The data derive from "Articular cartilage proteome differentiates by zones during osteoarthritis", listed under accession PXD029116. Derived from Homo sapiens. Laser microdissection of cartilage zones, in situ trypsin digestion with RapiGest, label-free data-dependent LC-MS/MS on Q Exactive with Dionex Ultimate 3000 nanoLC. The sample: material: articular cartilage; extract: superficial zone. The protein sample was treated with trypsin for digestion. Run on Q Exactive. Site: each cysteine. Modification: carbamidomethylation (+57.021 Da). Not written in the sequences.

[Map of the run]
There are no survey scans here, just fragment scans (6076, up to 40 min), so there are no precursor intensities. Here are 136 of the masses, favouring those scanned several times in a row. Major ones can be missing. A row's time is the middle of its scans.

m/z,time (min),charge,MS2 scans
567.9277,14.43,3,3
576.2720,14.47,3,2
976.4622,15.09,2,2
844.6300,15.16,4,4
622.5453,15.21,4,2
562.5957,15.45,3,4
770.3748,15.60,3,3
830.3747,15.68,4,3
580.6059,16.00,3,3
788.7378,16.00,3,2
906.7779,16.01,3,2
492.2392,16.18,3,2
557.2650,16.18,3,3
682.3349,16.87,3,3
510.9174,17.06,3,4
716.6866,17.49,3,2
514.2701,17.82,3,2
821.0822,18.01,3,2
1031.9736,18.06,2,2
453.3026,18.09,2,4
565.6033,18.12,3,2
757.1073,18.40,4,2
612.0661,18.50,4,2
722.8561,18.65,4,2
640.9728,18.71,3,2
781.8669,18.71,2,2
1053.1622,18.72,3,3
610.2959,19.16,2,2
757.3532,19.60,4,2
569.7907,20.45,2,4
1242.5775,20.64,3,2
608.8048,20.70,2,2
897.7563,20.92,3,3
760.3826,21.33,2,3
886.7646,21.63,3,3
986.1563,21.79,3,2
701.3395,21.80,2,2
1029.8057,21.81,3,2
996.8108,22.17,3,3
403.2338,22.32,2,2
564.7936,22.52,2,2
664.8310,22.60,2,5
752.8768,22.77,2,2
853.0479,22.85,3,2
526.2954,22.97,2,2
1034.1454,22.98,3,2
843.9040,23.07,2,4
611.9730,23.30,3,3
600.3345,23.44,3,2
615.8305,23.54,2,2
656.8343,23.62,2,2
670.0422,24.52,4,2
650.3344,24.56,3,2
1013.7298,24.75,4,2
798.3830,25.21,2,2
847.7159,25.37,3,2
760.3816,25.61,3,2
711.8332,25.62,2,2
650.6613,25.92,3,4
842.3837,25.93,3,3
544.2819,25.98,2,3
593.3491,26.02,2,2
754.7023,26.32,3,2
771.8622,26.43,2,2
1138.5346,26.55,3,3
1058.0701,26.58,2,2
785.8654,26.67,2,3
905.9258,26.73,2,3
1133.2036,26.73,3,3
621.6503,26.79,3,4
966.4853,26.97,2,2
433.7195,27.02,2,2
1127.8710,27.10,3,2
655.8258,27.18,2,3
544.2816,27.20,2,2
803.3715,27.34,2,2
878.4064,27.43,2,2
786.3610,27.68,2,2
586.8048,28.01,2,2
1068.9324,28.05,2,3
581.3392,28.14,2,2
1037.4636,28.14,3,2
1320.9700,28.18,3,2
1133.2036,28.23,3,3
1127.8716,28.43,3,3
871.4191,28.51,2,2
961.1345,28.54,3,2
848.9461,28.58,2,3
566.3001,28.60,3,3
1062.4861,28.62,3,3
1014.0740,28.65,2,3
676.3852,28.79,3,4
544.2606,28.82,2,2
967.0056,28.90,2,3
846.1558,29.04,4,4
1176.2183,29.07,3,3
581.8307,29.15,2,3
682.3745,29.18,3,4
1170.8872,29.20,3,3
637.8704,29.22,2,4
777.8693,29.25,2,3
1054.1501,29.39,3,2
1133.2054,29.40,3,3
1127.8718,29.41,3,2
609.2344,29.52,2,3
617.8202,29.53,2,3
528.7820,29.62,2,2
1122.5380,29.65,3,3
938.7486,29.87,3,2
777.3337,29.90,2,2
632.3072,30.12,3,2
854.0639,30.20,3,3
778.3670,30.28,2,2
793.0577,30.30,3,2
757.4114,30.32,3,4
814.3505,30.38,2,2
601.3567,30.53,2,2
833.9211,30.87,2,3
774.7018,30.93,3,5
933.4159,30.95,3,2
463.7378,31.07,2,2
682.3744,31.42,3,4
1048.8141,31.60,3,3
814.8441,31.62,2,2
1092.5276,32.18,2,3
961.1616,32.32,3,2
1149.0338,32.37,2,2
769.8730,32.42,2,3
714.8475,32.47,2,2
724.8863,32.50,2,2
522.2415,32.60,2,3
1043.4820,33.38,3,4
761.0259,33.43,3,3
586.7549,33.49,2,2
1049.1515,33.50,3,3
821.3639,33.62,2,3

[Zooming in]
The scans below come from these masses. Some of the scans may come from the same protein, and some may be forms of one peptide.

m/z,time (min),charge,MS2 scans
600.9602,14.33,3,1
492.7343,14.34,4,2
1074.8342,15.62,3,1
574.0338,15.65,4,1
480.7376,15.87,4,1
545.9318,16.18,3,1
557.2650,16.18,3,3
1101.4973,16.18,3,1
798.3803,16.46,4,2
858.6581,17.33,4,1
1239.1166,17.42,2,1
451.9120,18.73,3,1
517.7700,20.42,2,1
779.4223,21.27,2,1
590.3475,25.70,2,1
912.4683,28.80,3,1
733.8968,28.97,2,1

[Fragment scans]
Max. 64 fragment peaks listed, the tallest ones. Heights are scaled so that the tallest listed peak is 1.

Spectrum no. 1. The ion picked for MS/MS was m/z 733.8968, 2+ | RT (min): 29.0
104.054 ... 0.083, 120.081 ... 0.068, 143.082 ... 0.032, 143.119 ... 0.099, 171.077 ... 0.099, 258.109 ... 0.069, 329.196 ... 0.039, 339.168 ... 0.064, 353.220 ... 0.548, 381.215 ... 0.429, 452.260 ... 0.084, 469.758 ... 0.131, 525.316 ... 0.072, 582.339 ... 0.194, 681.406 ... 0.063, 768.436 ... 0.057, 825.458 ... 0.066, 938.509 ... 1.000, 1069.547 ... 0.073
Matched peaks:
| m/z | ion |
|---|---|
| 329.196 | y3 +GPR |
| 525.316 | y5 +PV |
| 582.339 | y6 +G |
| 681.406 | y7 +V |
| 768.436 | y8 +S |
| 825.458 | y9 +G |
| 938.509 | y10 +P(ox) |
| 469.758 | y10^2 |
| 1069.547 | y11 +M |
| 381.215 | b4-NH3 |
| 143.082 | int(P(ox)G-CO) |
| 171.077 | int(P(ox)G) |
| 258.109 | int(P(ox)GS) |
| 353.220 | int(VGPV) |
| 104.054 | imm M |
Proposed peptide: QVGLMP(ox)GSVGPVGPR [99%]

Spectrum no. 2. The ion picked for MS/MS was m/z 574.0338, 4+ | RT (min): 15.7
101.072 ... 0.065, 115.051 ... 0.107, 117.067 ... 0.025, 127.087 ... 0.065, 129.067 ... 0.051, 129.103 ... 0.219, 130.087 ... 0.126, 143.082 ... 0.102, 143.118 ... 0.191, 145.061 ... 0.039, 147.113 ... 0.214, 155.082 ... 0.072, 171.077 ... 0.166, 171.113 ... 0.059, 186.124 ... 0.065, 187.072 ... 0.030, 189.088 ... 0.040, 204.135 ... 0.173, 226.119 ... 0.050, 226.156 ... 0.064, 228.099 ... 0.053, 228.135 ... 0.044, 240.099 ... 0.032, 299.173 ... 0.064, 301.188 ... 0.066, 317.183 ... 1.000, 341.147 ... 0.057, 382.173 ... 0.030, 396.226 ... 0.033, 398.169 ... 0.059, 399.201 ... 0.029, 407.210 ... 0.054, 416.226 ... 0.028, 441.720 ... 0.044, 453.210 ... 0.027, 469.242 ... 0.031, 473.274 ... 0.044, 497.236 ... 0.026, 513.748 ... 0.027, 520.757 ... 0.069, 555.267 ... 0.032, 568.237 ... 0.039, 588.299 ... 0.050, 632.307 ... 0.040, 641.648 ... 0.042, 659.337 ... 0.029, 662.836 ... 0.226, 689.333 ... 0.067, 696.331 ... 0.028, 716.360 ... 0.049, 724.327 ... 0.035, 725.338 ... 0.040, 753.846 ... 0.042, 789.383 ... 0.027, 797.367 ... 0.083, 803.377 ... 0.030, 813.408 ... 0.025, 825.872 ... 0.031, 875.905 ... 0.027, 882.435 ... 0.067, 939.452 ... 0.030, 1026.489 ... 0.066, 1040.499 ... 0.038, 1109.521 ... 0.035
Matched peaks:
| m/z | ion |
|---|---|
| 147.113 | y1 +K |
| 204.135 | y2 +G |
| 317.183 | y3 +P(ox) |
| 473.274 | y5 +GV |
| 588.299 | y6 +D |
| 659.337 | y7 +A |
| 716.360 | y8 +G |
| 813.408 | y9 +P |
| 407.210 | y9^2 |
| 1040.499 | y12 +P(ox)GG |
| 520.757 | y12^2 |
| 689.333 | y23^3 |
| 115.051 | b2 +GG |
| 228.135 | b3 +L |
| 939.452 | b11 |
| 789.383 | b18^2 |
| 129.103 | y1-H2O |
| 130.087 | y1-NH3 |
| 186.124 | y2-H2O |
| 299.173 | y3-H2O |
| 101.072 | int(GA-CO) |
| 117.067 | int(GS-CO) |
| 127.087 | int(GP-CO) |
| 129.067 | int(GA) |
| 143.082 | int(P(ox)G-CO) |
| 143.118 | int(GL-CO) |
| 145.061 | int(GS) |
| 155.082 | int(GP) |
| 171.077 | int(P(ox)G) |
| 171.113 | int(GL) |
| 187.072 | int(GE) |
| 226.119 | int(PGA) |
| 226.156 | int(PK) |
| 228.099 | int(P(ox)GG) |
| 341.147 | int(PGAD) |
| 382.173 | int(P(ox)GGPG) |
| 396.226 | int(P(ox)GPK) |
| 398.169 | int(PGADG) |
| 453.210 | int(P(ox)GGPGA) |
| 497.236 | int(PGADGV) |
Proposed peptide: GGLGSP(ox)GPKGDKGEP(ox)GGPGADGVP(ox)GK [60%]; GGLGSPGP(ox)KGDKGEP(ox)GGPGADGVP(ox)GK [15%]; other [25%]

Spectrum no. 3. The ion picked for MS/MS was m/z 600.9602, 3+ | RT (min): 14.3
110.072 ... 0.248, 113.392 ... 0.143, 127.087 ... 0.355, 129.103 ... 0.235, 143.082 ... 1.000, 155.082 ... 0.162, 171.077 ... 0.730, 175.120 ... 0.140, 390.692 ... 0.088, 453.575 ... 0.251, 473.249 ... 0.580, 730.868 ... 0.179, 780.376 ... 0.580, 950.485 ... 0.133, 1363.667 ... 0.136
Matched peaks:
| m/z | ion |
|---|---|
| 175.120 | y1 +R |
| 473.249 | y4 +P(ox)GQ |
| 780.376 | y7 +P(ox)GH |
| 390.692 | y7^2 |
| 950.485 | y9 +GL |
| 1363.667 | y13 |
| 730.868 | y14^2 +P |
| 171.077 | b2 +GP(ox) |
| 143.082 | a2 |
| 127.087 | int(GP-CO) |
| 155.082 | int(GP) |
| 110.072 | imm H |
Proposed peptide: GP(ox)P(ox)GPP(ox)GKDGLP(ox)GHP(ox)GQR [35%]; other [65%]

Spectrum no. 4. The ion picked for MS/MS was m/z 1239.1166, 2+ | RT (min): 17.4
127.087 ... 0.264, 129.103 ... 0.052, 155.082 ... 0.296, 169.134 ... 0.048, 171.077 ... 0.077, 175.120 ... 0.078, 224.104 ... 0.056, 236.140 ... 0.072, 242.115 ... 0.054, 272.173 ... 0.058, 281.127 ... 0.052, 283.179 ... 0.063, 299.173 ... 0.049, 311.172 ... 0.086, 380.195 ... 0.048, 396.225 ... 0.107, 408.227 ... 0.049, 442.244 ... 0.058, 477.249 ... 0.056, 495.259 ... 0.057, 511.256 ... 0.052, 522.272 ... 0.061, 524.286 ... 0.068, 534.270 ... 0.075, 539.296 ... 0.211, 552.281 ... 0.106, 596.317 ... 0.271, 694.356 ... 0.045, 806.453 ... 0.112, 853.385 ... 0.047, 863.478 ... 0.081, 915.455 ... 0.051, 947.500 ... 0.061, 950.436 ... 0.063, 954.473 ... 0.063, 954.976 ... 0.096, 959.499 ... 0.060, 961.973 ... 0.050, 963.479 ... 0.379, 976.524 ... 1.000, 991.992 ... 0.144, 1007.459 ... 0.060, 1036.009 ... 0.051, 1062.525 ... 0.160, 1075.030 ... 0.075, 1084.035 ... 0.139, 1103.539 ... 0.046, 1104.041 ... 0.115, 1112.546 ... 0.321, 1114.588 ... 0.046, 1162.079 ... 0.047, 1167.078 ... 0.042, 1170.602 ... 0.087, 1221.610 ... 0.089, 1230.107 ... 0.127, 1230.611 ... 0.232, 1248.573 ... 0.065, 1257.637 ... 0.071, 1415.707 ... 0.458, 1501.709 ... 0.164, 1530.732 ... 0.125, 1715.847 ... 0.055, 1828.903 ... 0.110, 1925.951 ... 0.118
Matched peaks:
| m/z | ion |
|---|---|
| 175.120 | y1 +R |
| 272.173 | y2 +P |
| 442.244 | y4 +P(ox)G |
| 539.296 | y5 +P |
| 596.317 | y6 +G |
| 806.453 | y8 +PI |
| 863.478 | y9 +G |
| 976.524 | y10 +P(ox) |
| 1170.602 | y12 +GH |
| 1257.637 | y13 +S |
| 1415.707 | y15 +GT |
| 1530.732 | y16 +D |
| 1715.847 | y18 +GK |
| 1828.903 | y19 +P(ox) |
| 1925.951 | y20 +P |
| 963.479 | y20^2 |
| 991.992 | y21^2 +G |
| 1084.035 | y23^2 +PS |
| 1112.546 | y24^2 +G |
| 1162.079 | y25^2 +V |
| 155.082 | b2 +GP |
| 311.172 | b4 +VG |
| 408.227 | b5 +P |
| 495.259 | b6 +S |
| 552.281 | b7 +G |
| 947.500 | b11 |
| 1062.525 | b12 +D |
| 1501.709 | b17 |
| 1075.030 | b24^2 |
| 1103.539 | b25^2 +G |
| 522.272 | y5-NH3 |
| 959.499 | y10-NH3 |
| 954.473 | y20-H2O^2 |
| 954.976 | y20-NH3^2 |
| 1104.041 | y24-NH3^2 |
| 236.140 | b3-H2O |
| 477.249 | b6-H2O |
| 534.270 | b7-H2O |
| 127.087 | a2 |
| 283.179 | a4 |
| 524.286 | a7 |
| 1230.107 | precursor-H2O^2 |
| 1230.611 | precursor-NH3^2 |
| 171.077 | int(P(ox)G) |
| 224.104 | int(GPS-H2O) |
| 242.115 | int(GPS) |
| 299.173 | int(P(ox)GK) |
| 396.225 | int(PP(ox)GK) |
| 511.256 | int(PP(ox)GKD) |
Proposed peptide: GPVGPSGPP(ox)GKDGTSGHP(ox)GPIGPP(ox)GPR [70%]; other [30%]

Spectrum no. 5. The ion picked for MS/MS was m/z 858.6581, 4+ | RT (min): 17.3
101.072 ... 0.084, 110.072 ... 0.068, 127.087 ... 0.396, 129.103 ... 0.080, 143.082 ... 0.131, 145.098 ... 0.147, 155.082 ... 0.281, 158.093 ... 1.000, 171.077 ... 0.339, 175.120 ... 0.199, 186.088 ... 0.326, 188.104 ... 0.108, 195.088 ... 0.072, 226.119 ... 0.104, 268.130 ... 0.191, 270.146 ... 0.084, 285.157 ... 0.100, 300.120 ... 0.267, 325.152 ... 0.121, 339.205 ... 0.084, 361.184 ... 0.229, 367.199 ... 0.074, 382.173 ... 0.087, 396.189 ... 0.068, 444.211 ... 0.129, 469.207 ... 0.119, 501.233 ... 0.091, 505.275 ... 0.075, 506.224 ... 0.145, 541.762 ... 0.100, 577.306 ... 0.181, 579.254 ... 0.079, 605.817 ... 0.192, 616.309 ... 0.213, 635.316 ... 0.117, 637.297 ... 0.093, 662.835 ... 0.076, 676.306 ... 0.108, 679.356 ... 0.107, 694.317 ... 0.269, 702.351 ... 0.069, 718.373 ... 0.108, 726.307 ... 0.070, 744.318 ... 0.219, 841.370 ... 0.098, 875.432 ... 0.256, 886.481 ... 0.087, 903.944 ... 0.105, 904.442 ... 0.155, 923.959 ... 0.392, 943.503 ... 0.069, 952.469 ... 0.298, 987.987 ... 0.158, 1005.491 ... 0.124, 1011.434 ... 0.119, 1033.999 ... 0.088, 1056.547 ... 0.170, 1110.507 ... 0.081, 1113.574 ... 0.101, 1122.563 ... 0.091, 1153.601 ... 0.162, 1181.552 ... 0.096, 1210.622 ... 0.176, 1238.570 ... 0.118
Matched peaks: no assignments
Proposed peptide: unidentified

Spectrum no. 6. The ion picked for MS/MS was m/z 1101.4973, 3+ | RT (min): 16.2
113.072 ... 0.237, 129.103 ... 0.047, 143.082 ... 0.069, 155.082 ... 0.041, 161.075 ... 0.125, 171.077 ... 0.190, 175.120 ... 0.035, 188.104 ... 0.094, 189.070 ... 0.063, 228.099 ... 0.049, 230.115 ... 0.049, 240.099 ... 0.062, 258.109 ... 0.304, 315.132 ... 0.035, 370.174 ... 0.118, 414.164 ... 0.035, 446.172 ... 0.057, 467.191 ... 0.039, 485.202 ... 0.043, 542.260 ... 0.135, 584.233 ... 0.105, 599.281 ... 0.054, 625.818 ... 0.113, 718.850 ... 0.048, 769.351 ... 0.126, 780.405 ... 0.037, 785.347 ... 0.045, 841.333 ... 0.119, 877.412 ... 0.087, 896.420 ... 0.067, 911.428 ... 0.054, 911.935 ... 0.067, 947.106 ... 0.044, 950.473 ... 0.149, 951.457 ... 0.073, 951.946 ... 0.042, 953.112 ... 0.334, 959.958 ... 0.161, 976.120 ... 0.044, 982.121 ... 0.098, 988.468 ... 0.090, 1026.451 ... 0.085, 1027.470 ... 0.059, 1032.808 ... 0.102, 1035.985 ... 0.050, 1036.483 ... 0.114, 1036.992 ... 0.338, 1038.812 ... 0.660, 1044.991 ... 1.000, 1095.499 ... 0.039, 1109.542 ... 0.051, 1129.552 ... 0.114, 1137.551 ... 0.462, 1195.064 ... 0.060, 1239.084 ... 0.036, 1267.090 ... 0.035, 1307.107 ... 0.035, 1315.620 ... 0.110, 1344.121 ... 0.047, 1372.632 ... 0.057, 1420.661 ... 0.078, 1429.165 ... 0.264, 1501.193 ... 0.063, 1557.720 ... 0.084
Matched peaks:
| m/z | ion |
|---|---|
| 175.120 | y1 +R |
| 780.405 | y8 |
| 950.473 | y10 +P(ox)G |
| 625.818 | y13^2 +SGR |
| 718.850 | y15^2 +GE |
| 911.428 | y19^2 |
| 959.958 | y20^2 +P |
| 988.468 | y21^2 +G |
| 1044.991 | y22^2 +P(ox) |
| 1137.551 | y24^2 +GK |
| 1195.064 | y25^2 +D |
| 1267.090 | y27^2 +GS |
| 1315.620 | y28^2 +P |
| 1344.121 | y29^2 +G |
| 1372.632 | y30^2 +G |
| 1429.165 | y31^2 +P(ox) |
| 1501.193 | y33^2 +GS |
| 1557.720 | y34^2 +P(ox) |
| 1038.812 | y34^3 |
| 189.070 | b2 +GM |
| 446.172 | b5 +P(ox)GS |
| 1035.985 | y22-H2O^2 |
| 1036.483 | y22-NH3^2 |
| 1307.107 | y28-NH3^2 |
| 1420.661 | y31-NH3^2 |
| 161.075 | a2 |
| 1095.499 | precursor-H2O^3 |
| 143.082 | int(P(ox)G-CO) |
| 155.082 | int(GP) |
| 171.077 | int(P(ox)G) |
| 228.099 | int(P(ox)GG) |
| 240.099 | int(P(ox)GS-H2O) |
| 258.109 | int(P(ox)GS) |
| 315.132 | int(QGE) |
| 414.164 | int(PGSDG) |
| 485.202 | int(P(ox)GSP(ox)GG) |
| 542.260 | int(PGSDGK) |
| 911.935 | y19^2+i |
Proposed peptide: GMP(ox)GSP(ox)GGPGSDGKP(ox)GPP(ox)GSQGESGRP(ox)GPP(ox)GPSGPR [60%]; other [40%]

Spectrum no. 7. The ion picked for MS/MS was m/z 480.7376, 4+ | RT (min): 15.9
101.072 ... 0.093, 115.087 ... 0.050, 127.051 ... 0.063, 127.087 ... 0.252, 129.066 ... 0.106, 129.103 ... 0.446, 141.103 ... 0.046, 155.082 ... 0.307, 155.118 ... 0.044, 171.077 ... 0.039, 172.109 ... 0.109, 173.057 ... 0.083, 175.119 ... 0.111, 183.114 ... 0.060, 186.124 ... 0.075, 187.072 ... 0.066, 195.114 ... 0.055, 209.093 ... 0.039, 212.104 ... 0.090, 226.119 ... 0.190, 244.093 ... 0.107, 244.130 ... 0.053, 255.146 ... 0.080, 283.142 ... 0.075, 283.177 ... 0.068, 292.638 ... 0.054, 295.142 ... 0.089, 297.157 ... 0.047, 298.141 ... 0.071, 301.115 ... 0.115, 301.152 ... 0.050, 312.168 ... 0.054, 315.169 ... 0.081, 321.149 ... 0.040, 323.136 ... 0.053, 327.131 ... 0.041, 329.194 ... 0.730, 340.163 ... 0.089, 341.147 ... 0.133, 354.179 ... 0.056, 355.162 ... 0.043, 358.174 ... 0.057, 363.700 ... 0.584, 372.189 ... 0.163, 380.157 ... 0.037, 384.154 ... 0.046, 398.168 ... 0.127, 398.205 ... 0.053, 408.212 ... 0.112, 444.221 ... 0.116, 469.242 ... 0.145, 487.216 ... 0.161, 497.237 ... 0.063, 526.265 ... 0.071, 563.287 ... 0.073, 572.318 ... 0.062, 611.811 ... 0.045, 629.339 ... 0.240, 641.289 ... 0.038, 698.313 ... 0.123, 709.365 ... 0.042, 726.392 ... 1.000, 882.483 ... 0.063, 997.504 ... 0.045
Matched peaks:
| m/z | ion |
|---|---|
| 175.119 | y1 +R |
| 329.194 | y3 +GP |
| 444.221 | y4 +D |
| 572.318 | y5 +K |
| 629.339 | y6 +G |
| 315.169 | y6^2 |
| 726.392 | y7 +P |
| 363.700 | y7^2 |
| 882.483 | y9 +GV |
| 997.504 | y10 +D |
| 563.287 | y12^2 +GA |
| 611.811 | y13^2 +P |
| 408.212 | y13^3 |
| 173.057 | b2 +GD |
| 301.152 | b3 +K |
| 358.174 | b4 +G |
| 487.216 | b5 +E |
| 292.638 | b6^2 +P |
| 641.289 | b7 +G |
| 321.149 | b7^2 |
| 698.313 | b8 +G |
| 255.146 | y2-NH3 |
| 312.168 | y3-NH3 |
| 709.365 | y7-NH3 |
| 526.265 | y11-NH3^2 |
| 283.142 | b3-H2O |
| 340.163 | b4-H2O |
| 341.147 | b4-NH3 |
| 171.077 | b4-NH3^2 |
| 101.072 | int(GA-CO) |
| 127.087 | int(PG-CO) |
| 129.066 | int(GA) |
| 155.082 | int(PG) |
| 186.124 | int(KG) |
| 187.072 | int(GE) |
| 212.104 | int(PGG) |
| 226.119 | int(PGA) |
| 244.093 | int(GAD) |
| 244.130 | int(DK) |
| 283.177 | int(PGK) |
| 301.115 | int(GADG) |
| 398.168 | int(PGADG) |
| 398.205 | int(PGKD) |
| 497.237 | int(PGADGV) |
Proposed peptide: GDKGEPGGPGADGVPGKDGPR [99%]

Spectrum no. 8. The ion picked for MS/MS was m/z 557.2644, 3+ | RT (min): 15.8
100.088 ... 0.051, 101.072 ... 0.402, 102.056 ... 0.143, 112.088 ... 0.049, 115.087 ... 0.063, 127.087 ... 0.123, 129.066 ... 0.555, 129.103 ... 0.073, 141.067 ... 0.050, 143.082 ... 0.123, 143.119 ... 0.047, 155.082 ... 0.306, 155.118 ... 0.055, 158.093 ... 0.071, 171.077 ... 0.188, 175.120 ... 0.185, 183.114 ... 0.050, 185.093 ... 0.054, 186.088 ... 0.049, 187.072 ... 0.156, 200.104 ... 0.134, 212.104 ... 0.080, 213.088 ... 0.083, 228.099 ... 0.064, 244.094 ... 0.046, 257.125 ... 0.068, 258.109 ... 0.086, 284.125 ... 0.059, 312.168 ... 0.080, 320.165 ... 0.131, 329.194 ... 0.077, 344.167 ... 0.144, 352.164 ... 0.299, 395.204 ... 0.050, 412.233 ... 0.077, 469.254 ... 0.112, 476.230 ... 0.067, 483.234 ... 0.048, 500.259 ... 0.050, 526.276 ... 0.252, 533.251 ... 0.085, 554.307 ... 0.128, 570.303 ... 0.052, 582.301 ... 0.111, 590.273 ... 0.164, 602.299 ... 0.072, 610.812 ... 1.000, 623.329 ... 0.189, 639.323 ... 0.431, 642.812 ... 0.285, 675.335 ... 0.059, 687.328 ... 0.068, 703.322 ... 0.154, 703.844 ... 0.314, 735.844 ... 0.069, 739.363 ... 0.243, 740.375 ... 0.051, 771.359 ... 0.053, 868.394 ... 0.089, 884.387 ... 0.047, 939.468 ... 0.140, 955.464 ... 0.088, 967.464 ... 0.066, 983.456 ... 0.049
Matched peaks:
| m/z | ion |
|---|---|
| 175.120 | y1 +R |
| 476.230 | y4 +P(ox)GM |
| 533.251 | y5 +G |
| 590.273 | y6 +G |
| 703.322 | y7 +P(ox) |
| 352.164 | y7^2 |
| 642.812 | y13^2 |
| 735.844 | y15^2 +GE |
| 771.359 | y16^2 +A |
| 129.066 | b2 +GA |
| 200.104 | b3 +A |
| 257.125 | b4 +G |
| 868.394 | b10 |
| 967.464 | b11 +V |
| 158.093 | y1-NH3 |
| 101.072 | a2 |
| 939.468 | a11 |
| 228.099 | int(P(ox)GG) |
| 258.109 | int(AGE) |
| 284.125 | int(GEP) |
| 483.234 | int(PGRDG) |
| 582.301 | int(PGRDGV) |
| 102.056 | imm E |
| 112.088 | imm R-NH3 |
Proposed peptide: GAAGEPGRDGVP(ox)GGP(ox)GMR [60%]; GAAGEP(ox)GRDGVPGGP(ox)GMR [10%]; other [30%]

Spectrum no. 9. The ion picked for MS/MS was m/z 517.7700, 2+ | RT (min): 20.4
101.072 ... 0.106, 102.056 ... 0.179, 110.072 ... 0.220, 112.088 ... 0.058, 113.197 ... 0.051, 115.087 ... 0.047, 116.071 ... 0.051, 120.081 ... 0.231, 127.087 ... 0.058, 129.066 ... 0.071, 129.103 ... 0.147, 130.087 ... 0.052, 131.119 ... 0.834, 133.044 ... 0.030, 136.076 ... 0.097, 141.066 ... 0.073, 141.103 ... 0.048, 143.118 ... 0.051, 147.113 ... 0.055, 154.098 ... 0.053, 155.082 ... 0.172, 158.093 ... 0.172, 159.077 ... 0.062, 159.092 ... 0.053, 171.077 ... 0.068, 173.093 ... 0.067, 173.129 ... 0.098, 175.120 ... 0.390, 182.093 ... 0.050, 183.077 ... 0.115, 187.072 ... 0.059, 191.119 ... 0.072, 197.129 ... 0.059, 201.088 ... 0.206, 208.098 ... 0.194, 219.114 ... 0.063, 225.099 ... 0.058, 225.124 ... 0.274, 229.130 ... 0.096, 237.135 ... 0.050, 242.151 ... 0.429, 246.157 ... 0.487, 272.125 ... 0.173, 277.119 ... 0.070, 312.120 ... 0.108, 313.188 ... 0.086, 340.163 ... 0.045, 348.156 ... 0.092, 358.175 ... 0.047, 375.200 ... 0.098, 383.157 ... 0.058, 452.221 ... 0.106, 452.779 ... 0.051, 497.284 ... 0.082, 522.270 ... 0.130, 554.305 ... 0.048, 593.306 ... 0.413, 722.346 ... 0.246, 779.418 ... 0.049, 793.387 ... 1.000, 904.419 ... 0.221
Matched peaks:
| m/z | ion |
|---|---|
| 175.120 | y1 +R |
| 246.157 | y2 +A |
| 375.200 | y3 +Q(deam) |
| 522.270 | y4 +F |
| 593.306 | y5 +A |
| 722.346 | y6 +E |
| 793.387 | y7 +A |
| 242.151 | b2 +LQ |
| 313.188 | b3 +A |
| 158.093 | y1-NH3 |
| 229.130 | y2-NH3 |
| 358.175 | y3-NH3 |
| 904.419 | y8-NH3 |
| 452.221 | y8-H2O^2 |
| 225.124 | b2-NH3 |
| 173.093 | int(AE-CO) |
| 183.077 | int(AE-H2O) |
| 191.119 | int(AF-CO) |
| 201.088 | int(AE) |
| 219.114 | int(AF) |
| 272.125 | int(AEA) |
| 277.119 | int(FQ(deam)) |
| 348.156 | int(EAF) |
| 101.072 | imm Q |
| 102.056 | imm E |
| 112.088 | imm R-NH3 |
| 120.081 | imm F |
Proposed peptide: LQAEAFQ(deam)AR [99%]

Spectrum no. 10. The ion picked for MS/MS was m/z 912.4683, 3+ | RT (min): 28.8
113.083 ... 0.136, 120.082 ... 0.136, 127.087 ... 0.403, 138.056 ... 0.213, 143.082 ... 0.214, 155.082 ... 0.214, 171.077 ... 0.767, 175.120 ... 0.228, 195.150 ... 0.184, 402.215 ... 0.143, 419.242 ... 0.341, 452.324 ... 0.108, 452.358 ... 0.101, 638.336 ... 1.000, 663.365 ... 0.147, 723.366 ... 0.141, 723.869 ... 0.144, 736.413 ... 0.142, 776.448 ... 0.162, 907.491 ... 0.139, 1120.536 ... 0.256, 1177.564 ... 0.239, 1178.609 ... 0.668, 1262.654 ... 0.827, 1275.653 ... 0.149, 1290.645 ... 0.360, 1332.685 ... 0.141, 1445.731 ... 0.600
Matched peaks:
| m/z | ion |
|---|---|
| 175.120 | y1 +R |
| 419.242 | y3 +PF |
| 663.365 | y5 +ML |
| 776.448 | y6 +L |
| 907.491 | y7 +M |
| 1178.609 | y10 +P(ox)GT |
| 1275.653 | y11 +P |
| 638.336 | y11^2 |
| 1332.685 | y12 +G |
| 1445.731 | y13 +P(ox) |
| 723.366 | y13^2 |
| 155.082 | b2 +GP |
| 1120.536 | b12 |
| 1177.564 | b13 +G |
| 1290.645 | b14 +L |
| 402.215 | y3-NH3 |
| 127.087 | a2 |
| 1262.654 | a14 |
| 143.082 | int(P(ox)G-CO) |
| 171.077 | int(P(ox)G) |
| 120.082 | imm F |
| 723.869 | y13^2+i |
Proposed peptide: GPP(ox)GRP(ox)GLP(ox)GADGLP(ox)GPP(ox)GTMLMLPFR [35%]; other [65%]

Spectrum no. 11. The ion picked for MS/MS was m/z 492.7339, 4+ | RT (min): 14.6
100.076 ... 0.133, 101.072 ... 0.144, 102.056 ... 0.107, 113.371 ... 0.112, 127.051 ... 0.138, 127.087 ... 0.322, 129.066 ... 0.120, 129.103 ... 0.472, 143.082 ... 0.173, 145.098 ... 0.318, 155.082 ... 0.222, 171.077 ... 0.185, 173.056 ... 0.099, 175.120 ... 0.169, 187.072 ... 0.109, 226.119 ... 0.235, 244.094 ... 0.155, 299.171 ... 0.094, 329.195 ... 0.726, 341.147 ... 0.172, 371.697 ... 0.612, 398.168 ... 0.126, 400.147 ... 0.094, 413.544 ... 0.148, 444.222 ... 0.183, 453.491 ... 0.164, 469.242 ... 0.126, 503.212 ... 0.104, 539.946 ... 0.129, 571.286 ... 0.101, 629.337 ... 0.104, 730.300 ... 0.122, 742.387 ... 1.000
Matched peaks: no assignments
Proposed peptide: no confident match

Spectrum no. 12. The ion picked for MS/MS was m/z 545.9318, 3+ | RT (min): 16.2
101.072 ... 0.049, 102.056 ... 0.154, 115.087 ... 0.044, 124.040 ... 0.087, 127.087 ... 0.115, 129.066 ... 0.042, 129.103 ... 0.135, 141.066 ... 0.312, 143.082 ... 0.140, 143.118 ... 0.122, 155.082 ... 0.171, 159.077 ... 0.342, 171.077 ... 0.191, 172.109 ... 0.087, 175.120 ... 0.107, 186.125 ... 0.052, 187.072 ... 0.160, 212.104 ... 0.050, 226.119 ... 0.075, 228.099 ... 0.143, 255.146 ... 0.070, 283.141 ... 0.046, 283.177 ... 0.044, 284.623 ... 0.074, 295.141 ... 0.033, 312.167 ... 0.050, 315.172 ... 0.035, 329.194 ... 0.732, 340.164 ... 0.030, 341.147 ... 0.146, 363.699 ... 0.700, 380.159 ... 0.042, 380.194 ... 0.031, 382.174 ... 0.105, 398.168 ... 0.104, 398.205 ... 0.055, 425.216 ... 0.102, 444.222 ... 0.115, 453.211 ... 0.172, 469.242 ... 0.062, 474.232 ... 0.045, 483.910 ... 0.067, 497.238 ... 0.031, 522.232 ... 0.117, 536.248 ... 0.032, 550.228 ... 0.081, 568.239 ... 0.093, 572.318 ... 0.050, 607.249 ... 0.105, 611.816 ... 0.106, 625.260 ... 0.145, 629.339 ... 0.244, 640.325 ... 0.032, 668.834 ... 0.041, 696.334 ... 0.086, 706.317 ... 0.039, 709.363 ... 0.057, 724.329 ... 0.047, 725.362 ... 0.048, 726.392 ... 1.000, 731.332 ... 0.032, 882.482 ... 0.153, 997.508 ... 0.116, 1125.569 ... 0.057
Relative to scan 7, this peptide measures about 284.15 Da lighter. Shared peaks include that scan's y5, y6, y6^2, y7, y7^2, y9, y10 and y13^2.
Matched peaks:
| m/z | ion |
|---|---|
| 175.120 | y1 +R |
| 329.194 | y3 +GP |
| 444.222 | y4 +D |
| 572.318 | y5 +K |
| 629.339 | y6 +G |
| 315.172 | y6^2 |
| 726.392 | y7 +P |
| 363.699 | y7^2 |
| 882.482 | y9 +GV |
| 997.508 | y10 +D |
| 1125.569 | y12 +GA |
| 611.816 | y13^2 +P |
| 640.325 | y14^2 +G |
| 668.834 | y15^2 +G |
| 725.362 | y16^2 +P(ox) |
| 483.910 | y16^3 |
| 187.072 | b2 +GE |
| 568.239 | b7 |
| 731.332 | b17^2 |
| 255.146 | y2-NH3 |
| 312.167 | y3-NH3 |
| 709.363 | y7-NH3 |
| 550.228 | b7-H2O |
| 159.077 | a2 |
| 101.072 | int(GA-CO) |
| 127.087 | int(GP-CO) |
| 129.066 | int(GA) |
| 143.082 | int(P(ox)G-CO) |
| 155.082 | int(GP) |
| 171.077 | int(P(ox)G) |
| 186.125 | int(GK) |
| 212.104 | int(GGP) |
| 226.119 | int(PGA) |
| 228.099 | int(P(ox)GG) |
| 283.141 | int(GPGA) |
| 283.177 | int(PGK) |
| 341.147 | int(PGAD) |
| 382.174 | int(P(ox)GGPG) |
| 398.168 | int(PGADG) |
| 398.205 | int(PGKD) |
| 453.211 | int(P(ox)GGPGA) |
| 497.238 | int(PGADGV) |
| 102.056 | imm E |
Proposed peptide: GEP(ox)GGPGADGVPGKDGPR [85%]; other [15%]

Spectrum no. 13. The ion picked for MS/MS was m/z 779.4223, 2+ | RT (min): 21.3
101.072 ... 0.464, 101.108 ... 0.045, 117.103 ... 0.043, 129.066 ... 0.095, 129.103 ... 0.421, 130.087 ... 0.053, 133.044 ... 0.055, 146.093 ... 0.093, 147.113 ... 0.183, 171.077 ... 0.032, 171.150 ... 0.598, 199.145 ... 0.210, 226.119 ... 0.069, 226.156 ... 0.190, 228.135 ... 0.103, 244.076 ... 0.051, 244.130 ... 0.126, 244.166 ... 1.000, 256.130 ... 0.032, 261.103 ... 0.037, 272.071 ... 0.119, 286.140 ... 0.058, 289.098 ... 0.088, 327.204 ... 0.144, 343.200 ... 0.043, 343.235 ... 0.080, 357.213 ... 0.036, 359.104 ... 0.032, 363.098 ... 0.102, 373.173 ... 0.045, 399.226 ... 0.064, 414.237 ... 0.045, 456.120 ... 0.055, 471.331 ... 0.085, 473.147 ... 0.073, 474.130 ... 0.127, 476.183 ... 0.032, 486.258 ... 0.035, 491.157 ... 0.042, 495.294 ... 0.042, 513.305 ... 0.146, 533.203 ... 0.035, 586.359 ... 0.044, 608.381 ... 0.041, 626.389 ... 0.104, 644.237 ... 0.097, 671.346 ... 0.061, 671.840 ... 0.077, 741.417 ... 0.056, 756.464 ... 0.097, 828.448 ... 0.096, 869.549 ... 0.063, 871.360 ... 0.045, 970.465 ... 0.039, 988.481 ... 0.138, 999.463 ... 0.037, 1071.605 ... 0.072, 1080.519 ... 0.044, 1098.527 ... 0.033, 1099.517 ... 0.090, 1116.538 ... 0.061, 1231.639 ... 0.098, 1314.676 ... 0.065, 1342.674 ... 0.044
Matched peaks:
| m/z | ion |
|---|---|
| 147.113 | y1 +K |
| 244.166 | y2 +P |
| 343.235 | y3 +V |
| 471.331 | y4 +K |
| 586.359 | y5 +D |
| 756.464 | y7 +GL |
| 869.549 | y8 +L |
| 1071.605 | y10 +SD |
| 1231.639 | y11 +C |
| 199.145 | b2 +VV |
| 327.204 | b3 +Q |
| 1314.676 | b12 |
| 129.103 | y1-H2O |
| 130.087 | y1-NH3 |
| 226.156 | y2-H2O |
| 1342.674 | y12-NH3 |
| 671.346 | y12-H2O^2 |
| 671.840 | y12-NH3^2 |
| 171.150 | a2 |
| 228.135 | int(VQ) |
| 244.130 | int(DK) |
| 261.103 | int(QC-CO) |
| 286.140 | int(DLG) |
| 289.098 | int(QC) |
| 343.200 | int(DKV) |
| 357.213 | int(LDK) |
| 363.098 | int(CSD) |
| 373.173 | int(SDLG) |
| 399.226 | int(DLGL) |
| 414.237 | int(GLDK) |
| 476.183 | int(CSDL) |
| 491.157 | int(QCSD) |
| 101.072 | imm Q |
| 101.108 | imm K |
| 133.044 | imm C(cam) |
Proposed peptide: VVQCSDLGLDKVPK [99%]

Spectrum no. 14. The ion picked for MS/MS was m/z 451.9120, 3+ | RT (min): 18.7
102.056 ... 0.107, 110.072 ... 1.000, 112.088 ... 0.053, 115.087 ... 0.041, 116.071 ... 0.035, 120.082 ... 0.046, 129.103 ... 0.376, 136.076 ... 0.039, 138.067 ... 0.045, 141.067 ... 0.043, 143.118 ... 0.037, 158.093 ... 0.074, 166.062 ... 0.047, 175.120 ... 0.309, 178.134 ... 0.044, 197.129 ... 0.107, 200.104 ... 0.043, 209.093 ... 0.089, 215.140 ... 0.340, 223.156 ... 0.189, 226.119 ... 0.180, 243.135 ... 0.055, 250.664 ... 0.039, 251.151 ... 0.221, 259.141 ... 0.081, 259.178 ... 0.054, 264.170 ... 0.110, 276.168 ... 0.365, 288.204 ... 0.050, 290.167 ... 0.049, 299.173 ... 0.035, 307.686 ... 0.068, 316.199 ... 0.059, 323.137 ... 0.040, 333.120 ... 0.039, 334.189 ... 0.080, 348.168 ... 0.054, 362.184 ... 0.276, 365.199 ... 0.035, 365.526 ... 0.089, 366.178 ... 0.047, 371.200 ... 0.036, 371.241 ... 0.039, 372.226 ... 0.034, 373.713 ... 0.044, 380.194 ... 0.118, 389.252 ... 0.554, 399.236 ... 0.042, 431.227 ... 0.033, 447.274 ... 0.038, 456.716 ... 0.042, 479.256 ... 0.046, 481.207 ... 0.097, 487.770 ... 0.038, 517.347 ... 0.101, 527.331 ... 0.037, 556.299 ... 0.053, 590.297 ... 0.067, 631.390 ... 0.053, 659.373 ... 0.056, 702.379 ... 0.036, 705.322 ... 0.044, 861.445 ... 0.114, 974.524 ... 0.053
Matched peaks:
| m/z | ion |
|---|---|
| 175.120 | y1 +R |
| 276.168 | y2 +T |
| 389.252 | y3 +L |
| 517.347 | y4 +K |
| 259.178 | y4^2 |
| 631.390 | y5 +N |
| 316.199 | y5^2 |
| 373.713 | y6^2 +N(deam) |
| 861.445 | y7 +D |
| 431.227 | y7^2 |
| 974.524 | y8 +L |
| 487.770 | y8^2 |
| 556.299 | y9^2 +H |
| 371.200 | y9^3 |
| 243.135 | b2 +EL |
| 380.194 | b3 +H |
| 158.093 | y1-NH3 |
| 259.141 | y2-NH3 |
| 371.241 | y3-H2O |
| 372.226 | y3-NH3 |
| 250.664 | y4-NH3^2 |
| 307.686 | y5-NH3^2 |
| 365.199 | y6-NH3^2 |
| 479.256 | y8-NH3^2 |
| 362.184 | b3-H2O |
| 705.322 | b6-H2O |
| 102.056 | a1 |
| 215.140 | a2 |
| 223.156 | int(LH-CO) |
| 251.151 | int(LH) |
| 366.178 | int(HLD) |
| 481.207 | int(HLDN(deam)) |
| 110.072 | imm H |
| 112.088 | imm R-NH3 |
Proposed peptide: ELHLDN(deam)NKLTR [99%]

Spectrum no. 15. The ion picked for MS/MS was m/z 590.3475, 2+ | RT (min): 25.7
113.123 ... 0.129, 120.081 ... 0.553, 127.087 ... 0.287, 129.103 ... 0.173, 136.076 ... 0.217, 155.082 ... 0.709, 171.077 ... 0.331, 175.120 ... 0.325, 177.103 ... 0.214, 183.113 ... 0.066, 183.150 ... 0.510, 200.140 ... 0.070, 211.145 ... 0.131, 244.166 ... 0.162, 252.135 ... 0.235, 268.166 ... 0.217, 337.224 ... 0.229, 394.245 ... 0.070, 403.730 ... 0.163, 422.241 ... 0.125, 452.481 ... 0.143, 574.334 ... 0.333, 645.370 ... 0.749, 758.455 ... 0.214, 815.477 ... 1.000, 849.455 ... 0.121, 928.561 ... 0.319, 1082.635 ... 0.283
Matched peaks:
| m/z | ion |
|---|---|
| 175.120 | y1 +R |
| 574.334 | y6 |
| 645.370 | y7 +A |
| 758.455 | y8 +I |
| 815.477 | y9 +G |
| 928.561 | y10 +L |
| 1082.635 | y12 +GP |
| 155.082 | b2 +PG |
| 252.135 | b3 +P |
| 422.241 | b5 +LG |
| 127.087 | a2 |
| 394.245 | a5 |
| 183.150 | int(PL-CO) |
| 211.145 | int(PL) |
| 268.166 | int(GPL) |
Proposed peptide: PGPLGIAGITGAR [99%]

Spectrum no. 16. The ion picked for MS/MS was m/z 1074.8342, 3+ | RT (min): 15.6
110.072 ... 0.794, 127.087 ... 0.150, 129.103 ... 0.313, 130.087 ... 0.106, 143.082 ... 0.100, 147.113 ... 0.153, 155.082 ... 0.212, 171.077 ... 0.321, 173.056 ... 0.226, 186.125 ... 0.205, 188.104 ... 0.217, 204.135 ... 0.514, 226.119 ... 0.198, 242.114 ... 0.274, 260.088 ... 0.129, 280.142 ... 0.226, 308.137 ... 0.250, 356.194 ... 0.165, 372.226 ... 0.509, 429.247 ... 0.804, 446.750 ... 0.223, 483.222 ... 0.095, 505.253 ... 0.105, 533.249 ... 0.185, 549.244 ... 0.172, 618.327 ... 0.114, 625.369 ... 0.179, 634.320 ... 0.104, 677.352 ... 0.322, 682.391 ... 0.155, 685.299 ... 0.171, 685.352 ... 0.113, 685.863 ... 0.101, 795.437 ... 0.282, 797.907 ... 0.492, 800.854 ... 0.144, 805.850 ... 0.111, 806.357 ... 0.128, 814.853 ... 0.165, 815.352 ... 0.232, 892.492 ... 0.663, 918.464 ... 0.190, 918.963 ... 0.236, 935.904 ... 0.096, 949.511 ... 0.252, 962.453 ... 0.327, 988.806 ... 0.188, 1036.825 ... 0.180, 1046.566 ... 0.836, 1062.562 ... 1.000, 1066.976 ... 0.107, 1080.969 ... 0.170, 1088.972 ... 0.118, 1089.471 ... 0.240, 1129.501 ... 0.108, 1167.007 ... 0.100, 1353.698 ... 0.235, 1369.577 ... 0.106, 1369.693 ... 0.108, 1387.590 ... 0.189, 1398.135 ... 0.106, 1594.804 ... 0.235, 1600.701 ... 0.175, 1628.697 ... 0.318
Matched peaks:
| m/z | ion |
|---|---|
| 147.113 | y1 +K |
| 204.135 | y2 +G |
| 372.226 | y4 +PA |
| 429.247 | y5 +G |
| 625.369 | y7 +PV |
| 682.391 | y8 +G |
| 795.437 | y9 +P(ox) |
| 892.492 | y10 +P |
| 446.750 | y10^2 |
| 949.511 | y11 +G |
| 1062.562 | y12 +P(ox) |
| 1369.693 | y15 +P(ox)GH |
| 685.352 | y15^2 |
| 1594.804 | y18 +PGA |
| 797.907 | y18^2 |
| 918.464 | y21^2 +P(ox)GA |
| 173.056 | b2 +DG |
| 260.088 | b3 +S |
| 1129.501 | b12 |
| 1387.590 | b15 +NGS |
| 1628.697 | b18 +P(ox)GA |
| 814.853 | b18^2 |
| 1080.969 | b24^2 |
| 129.103 | y1-H2O |
| 130.087 | y1-NH3 |
| 186.125 | y2-H2O |
| 1369.577 | b15-H2O |
| 685.299 | b15-H2O^2 |
| 805.850 | b18-H2O^2 |
| 1600.701 | a18 |
| 127.087 | int(PG-CO) |
| 143.082 | int(P(ox)G-CO) |
| 155.082 | int(PG) |
| 171.077 | int(P(ox)G) |
| 226.119 | int(GAP) |
| 242.114 | int(P(ox)GA) |
| 308.137 | int(P(ox)GH) |
| 356.194 | int(P(ox)GGK) |
| 533.249 | int(PGAP(ox)GH) |
| 110.072 | imm H |
| 806.357 | b18-H2O^2+i |
| 815.352 | b18^2+i |
| 918.963 | y21^2+i |
Proposed peptide: DGSP(ox)GGKGDRGENGSP(ox)GAPGAP(ox)GHP(ox)GPP(ox)GPVGPAGK [10%]; DGSP(ox)GGKGDRGENGSP(ox)GAP(ox)GAPGHP(ox)GPP(ox)GPVGPAGK [10%]; DGSP(ox)GGKGDRGENGSP(ox)GAP(ox)GAP(ox)GHPGPP(ox)GPVGPAGK [10%]; other [70%]

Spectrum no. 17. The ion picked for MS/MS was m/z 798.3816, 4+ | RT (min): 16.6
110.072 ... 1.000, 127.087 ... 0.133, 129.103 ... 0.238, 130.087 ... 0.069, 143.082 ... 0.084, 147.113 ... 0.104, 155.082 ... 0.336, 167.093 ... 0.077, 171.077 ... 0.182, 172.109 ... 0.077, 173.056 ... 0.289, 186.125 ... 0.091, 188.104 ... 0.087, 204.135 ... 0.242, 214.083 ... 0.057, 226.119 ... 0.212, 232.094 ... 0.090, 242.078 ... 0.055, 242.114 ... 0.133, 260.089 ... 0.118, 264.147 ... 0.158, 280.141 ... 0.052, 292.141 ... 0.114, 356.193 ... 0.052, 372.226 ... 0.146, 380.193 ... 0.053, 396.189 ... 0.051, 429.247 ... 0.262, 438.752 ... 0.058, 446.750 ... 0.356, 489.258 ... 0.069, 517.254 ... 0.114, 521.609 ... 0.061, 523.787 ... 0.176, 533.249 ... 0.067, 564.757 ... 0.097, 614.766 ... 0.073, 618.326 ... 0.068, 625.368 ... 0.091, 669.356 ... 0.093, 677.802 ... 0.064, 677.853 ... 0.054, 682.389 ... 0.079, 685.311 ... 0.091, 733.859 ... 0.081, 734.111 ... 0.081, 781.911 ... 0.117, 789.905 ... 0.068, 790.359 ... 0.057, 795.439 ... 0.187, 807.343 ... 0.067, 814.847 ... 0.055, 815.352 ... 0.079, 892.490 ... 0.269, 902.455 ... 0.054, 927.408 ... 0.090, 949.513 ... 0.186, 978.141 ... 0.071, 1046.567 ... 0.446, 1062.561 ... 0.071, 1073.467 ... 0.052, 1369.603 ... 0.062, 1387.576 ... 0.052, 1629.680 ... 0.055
Matched peaks:
| m/z | ion |
|---|---|
| 147.113 | y1 +K |
| 204.135 | y2 +G |
| 372.226 | y4 +PA |
| 429.247 | y5 +G |
| 625.368 | y7 +PV |
| 682.389 | y8 +G |
| 795.439 | y9 +P(ox) |
| 892.490 | y10 +P |
| 446.750 | y10^2 |
| 949.513 | y11 +G |
| 1046.567 | y12 +P |
| 523.787 | y12^2 |
| 669.356 | y15^2 +PGH |
| 489.258 | y17^3 +GA |
| 781.911 | y18^2 +P |
| 521.609 | y18^3 |
| 173.056 | b2 +DG |
| 260.089 | b3 +S |
| 1387.576 | b15 |
| 814.847 | b18^2 +P(ox)GA |
| 927.408 | b21^2 +PGA |
| 129.103 | y1-H2O |
| 130.087 | y1-NH3 |
| 186.125 | y2-H2O |
| 242.078 | b3-H2O |
| 232.094 | a3 |
| 127.087 | int(PG-CO) |
| 143.082 | int(P(ox)G-CO) |
| 155.082 | int(PG) |
| 171.077 | int(P(ox)G) |
| 226.119 | int(GAP) |
| 242.114 | int(P(ox)GA) |
| 292.141 | int(PGH) |
| 356.193 | int(P(ox)GGK) |
| 380.193 | int(PGAPG) |
| 396.189 | int(P(ox)GAPG) |
| 517.254 | int(PGAPGH) |
| 110.072 | imm H |
| 815.352 | b18^2+i |
Proposed peptide: DGSP(ox)GGKGDRGENGSP(ox)GAPGAPGHPGPP(ox)GPVGPAGK [30%]; other [70%]

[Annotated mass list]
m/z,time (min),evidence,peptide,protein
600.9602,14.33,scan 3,GP(ox)P(ox)GPP(ox)GKDGLP(ox)GHP(ox)GQR (only a guess),"COL11A1 (or a close relative), if the peptide is right"
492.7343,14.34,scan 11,unknown,-
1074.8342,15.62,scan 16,DGSP(ox)GGKGDRGENGSP(ox)GAPGAP(ox)GHP(ox)GPP(ox)GPVGPAGK (only a guess),"COL3A1, if the peptide is right"
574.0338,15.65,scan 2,GGLGSP(ox)GPKGDKGEP(ox)GGPGADGVP(ox)GK (uncertain),"COL3A1, if the peptide is right"
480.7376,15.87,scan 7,GDKGEPGGPGADGVPGKDGPR,COL3A1
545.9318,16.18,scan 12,GEP(ox)GGPGADGVPGKDGPR,COL3A1
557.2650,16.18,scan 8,GAAGEPGRDGVP(ox)GGP(ox)GMR (uncertain),"COL3A1, if the peptide is right"
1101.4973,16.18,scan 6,GMP(ox)GSP(ox)GGPGSDGKP(ox)GPP(ox)GSQGESGRP(ox)GPP(ox)GPSGPR (uncertain),"COL3A1, if the peptide is right"
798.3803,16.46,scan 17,DGSP(ox)GGKGDRGENGSP(ox)GAPGAPGHPGPP(ox)GPVGPAGK (only a guess),"COL3A1, if the peptide is right"
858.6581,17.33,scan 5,unknown,-
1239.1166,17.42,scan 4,GPVGPSGPP(ox)GKDGTSGHP(ox)GPIGPP(ox)GPR (uncertain),"COL3A1, if the peptide is right"
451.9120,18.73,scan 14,ELHLDN(deam)NKLTR,DCN
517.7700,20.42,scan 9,LQAEAFQ(deam)AR,APOE
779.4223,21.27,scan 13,VVQCSDLGLDKVPK,DCN
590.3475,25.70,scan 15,PGPLGIAGITGAR,COL3A1
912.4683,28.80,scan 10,GPP(ox)GRP(ox)GLP(ox)GADGLP(ox)GPP(ox)GTMLMLPFR (only a guess),"COL11A1 (or a close relative), if the peptide is right"
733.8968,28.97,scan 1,QVGLMP(ox)GSVGPVGPR,COL5A2

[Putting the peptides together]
- Scans 7, 12 and 15: 3 peptides of Collagen alpha-1(III) chain (COL3A1, P02461). These scans cover residues 741-761 and 944-956 of its 1466 residues. Scans 2, 4, 6, 8, 16 and 17 may belong here too.
- Scans 13 and 14: 2 peptides of Decorin (DCN, P07585). These scans cover residues 64-77 and 273-283 of its 359 residues.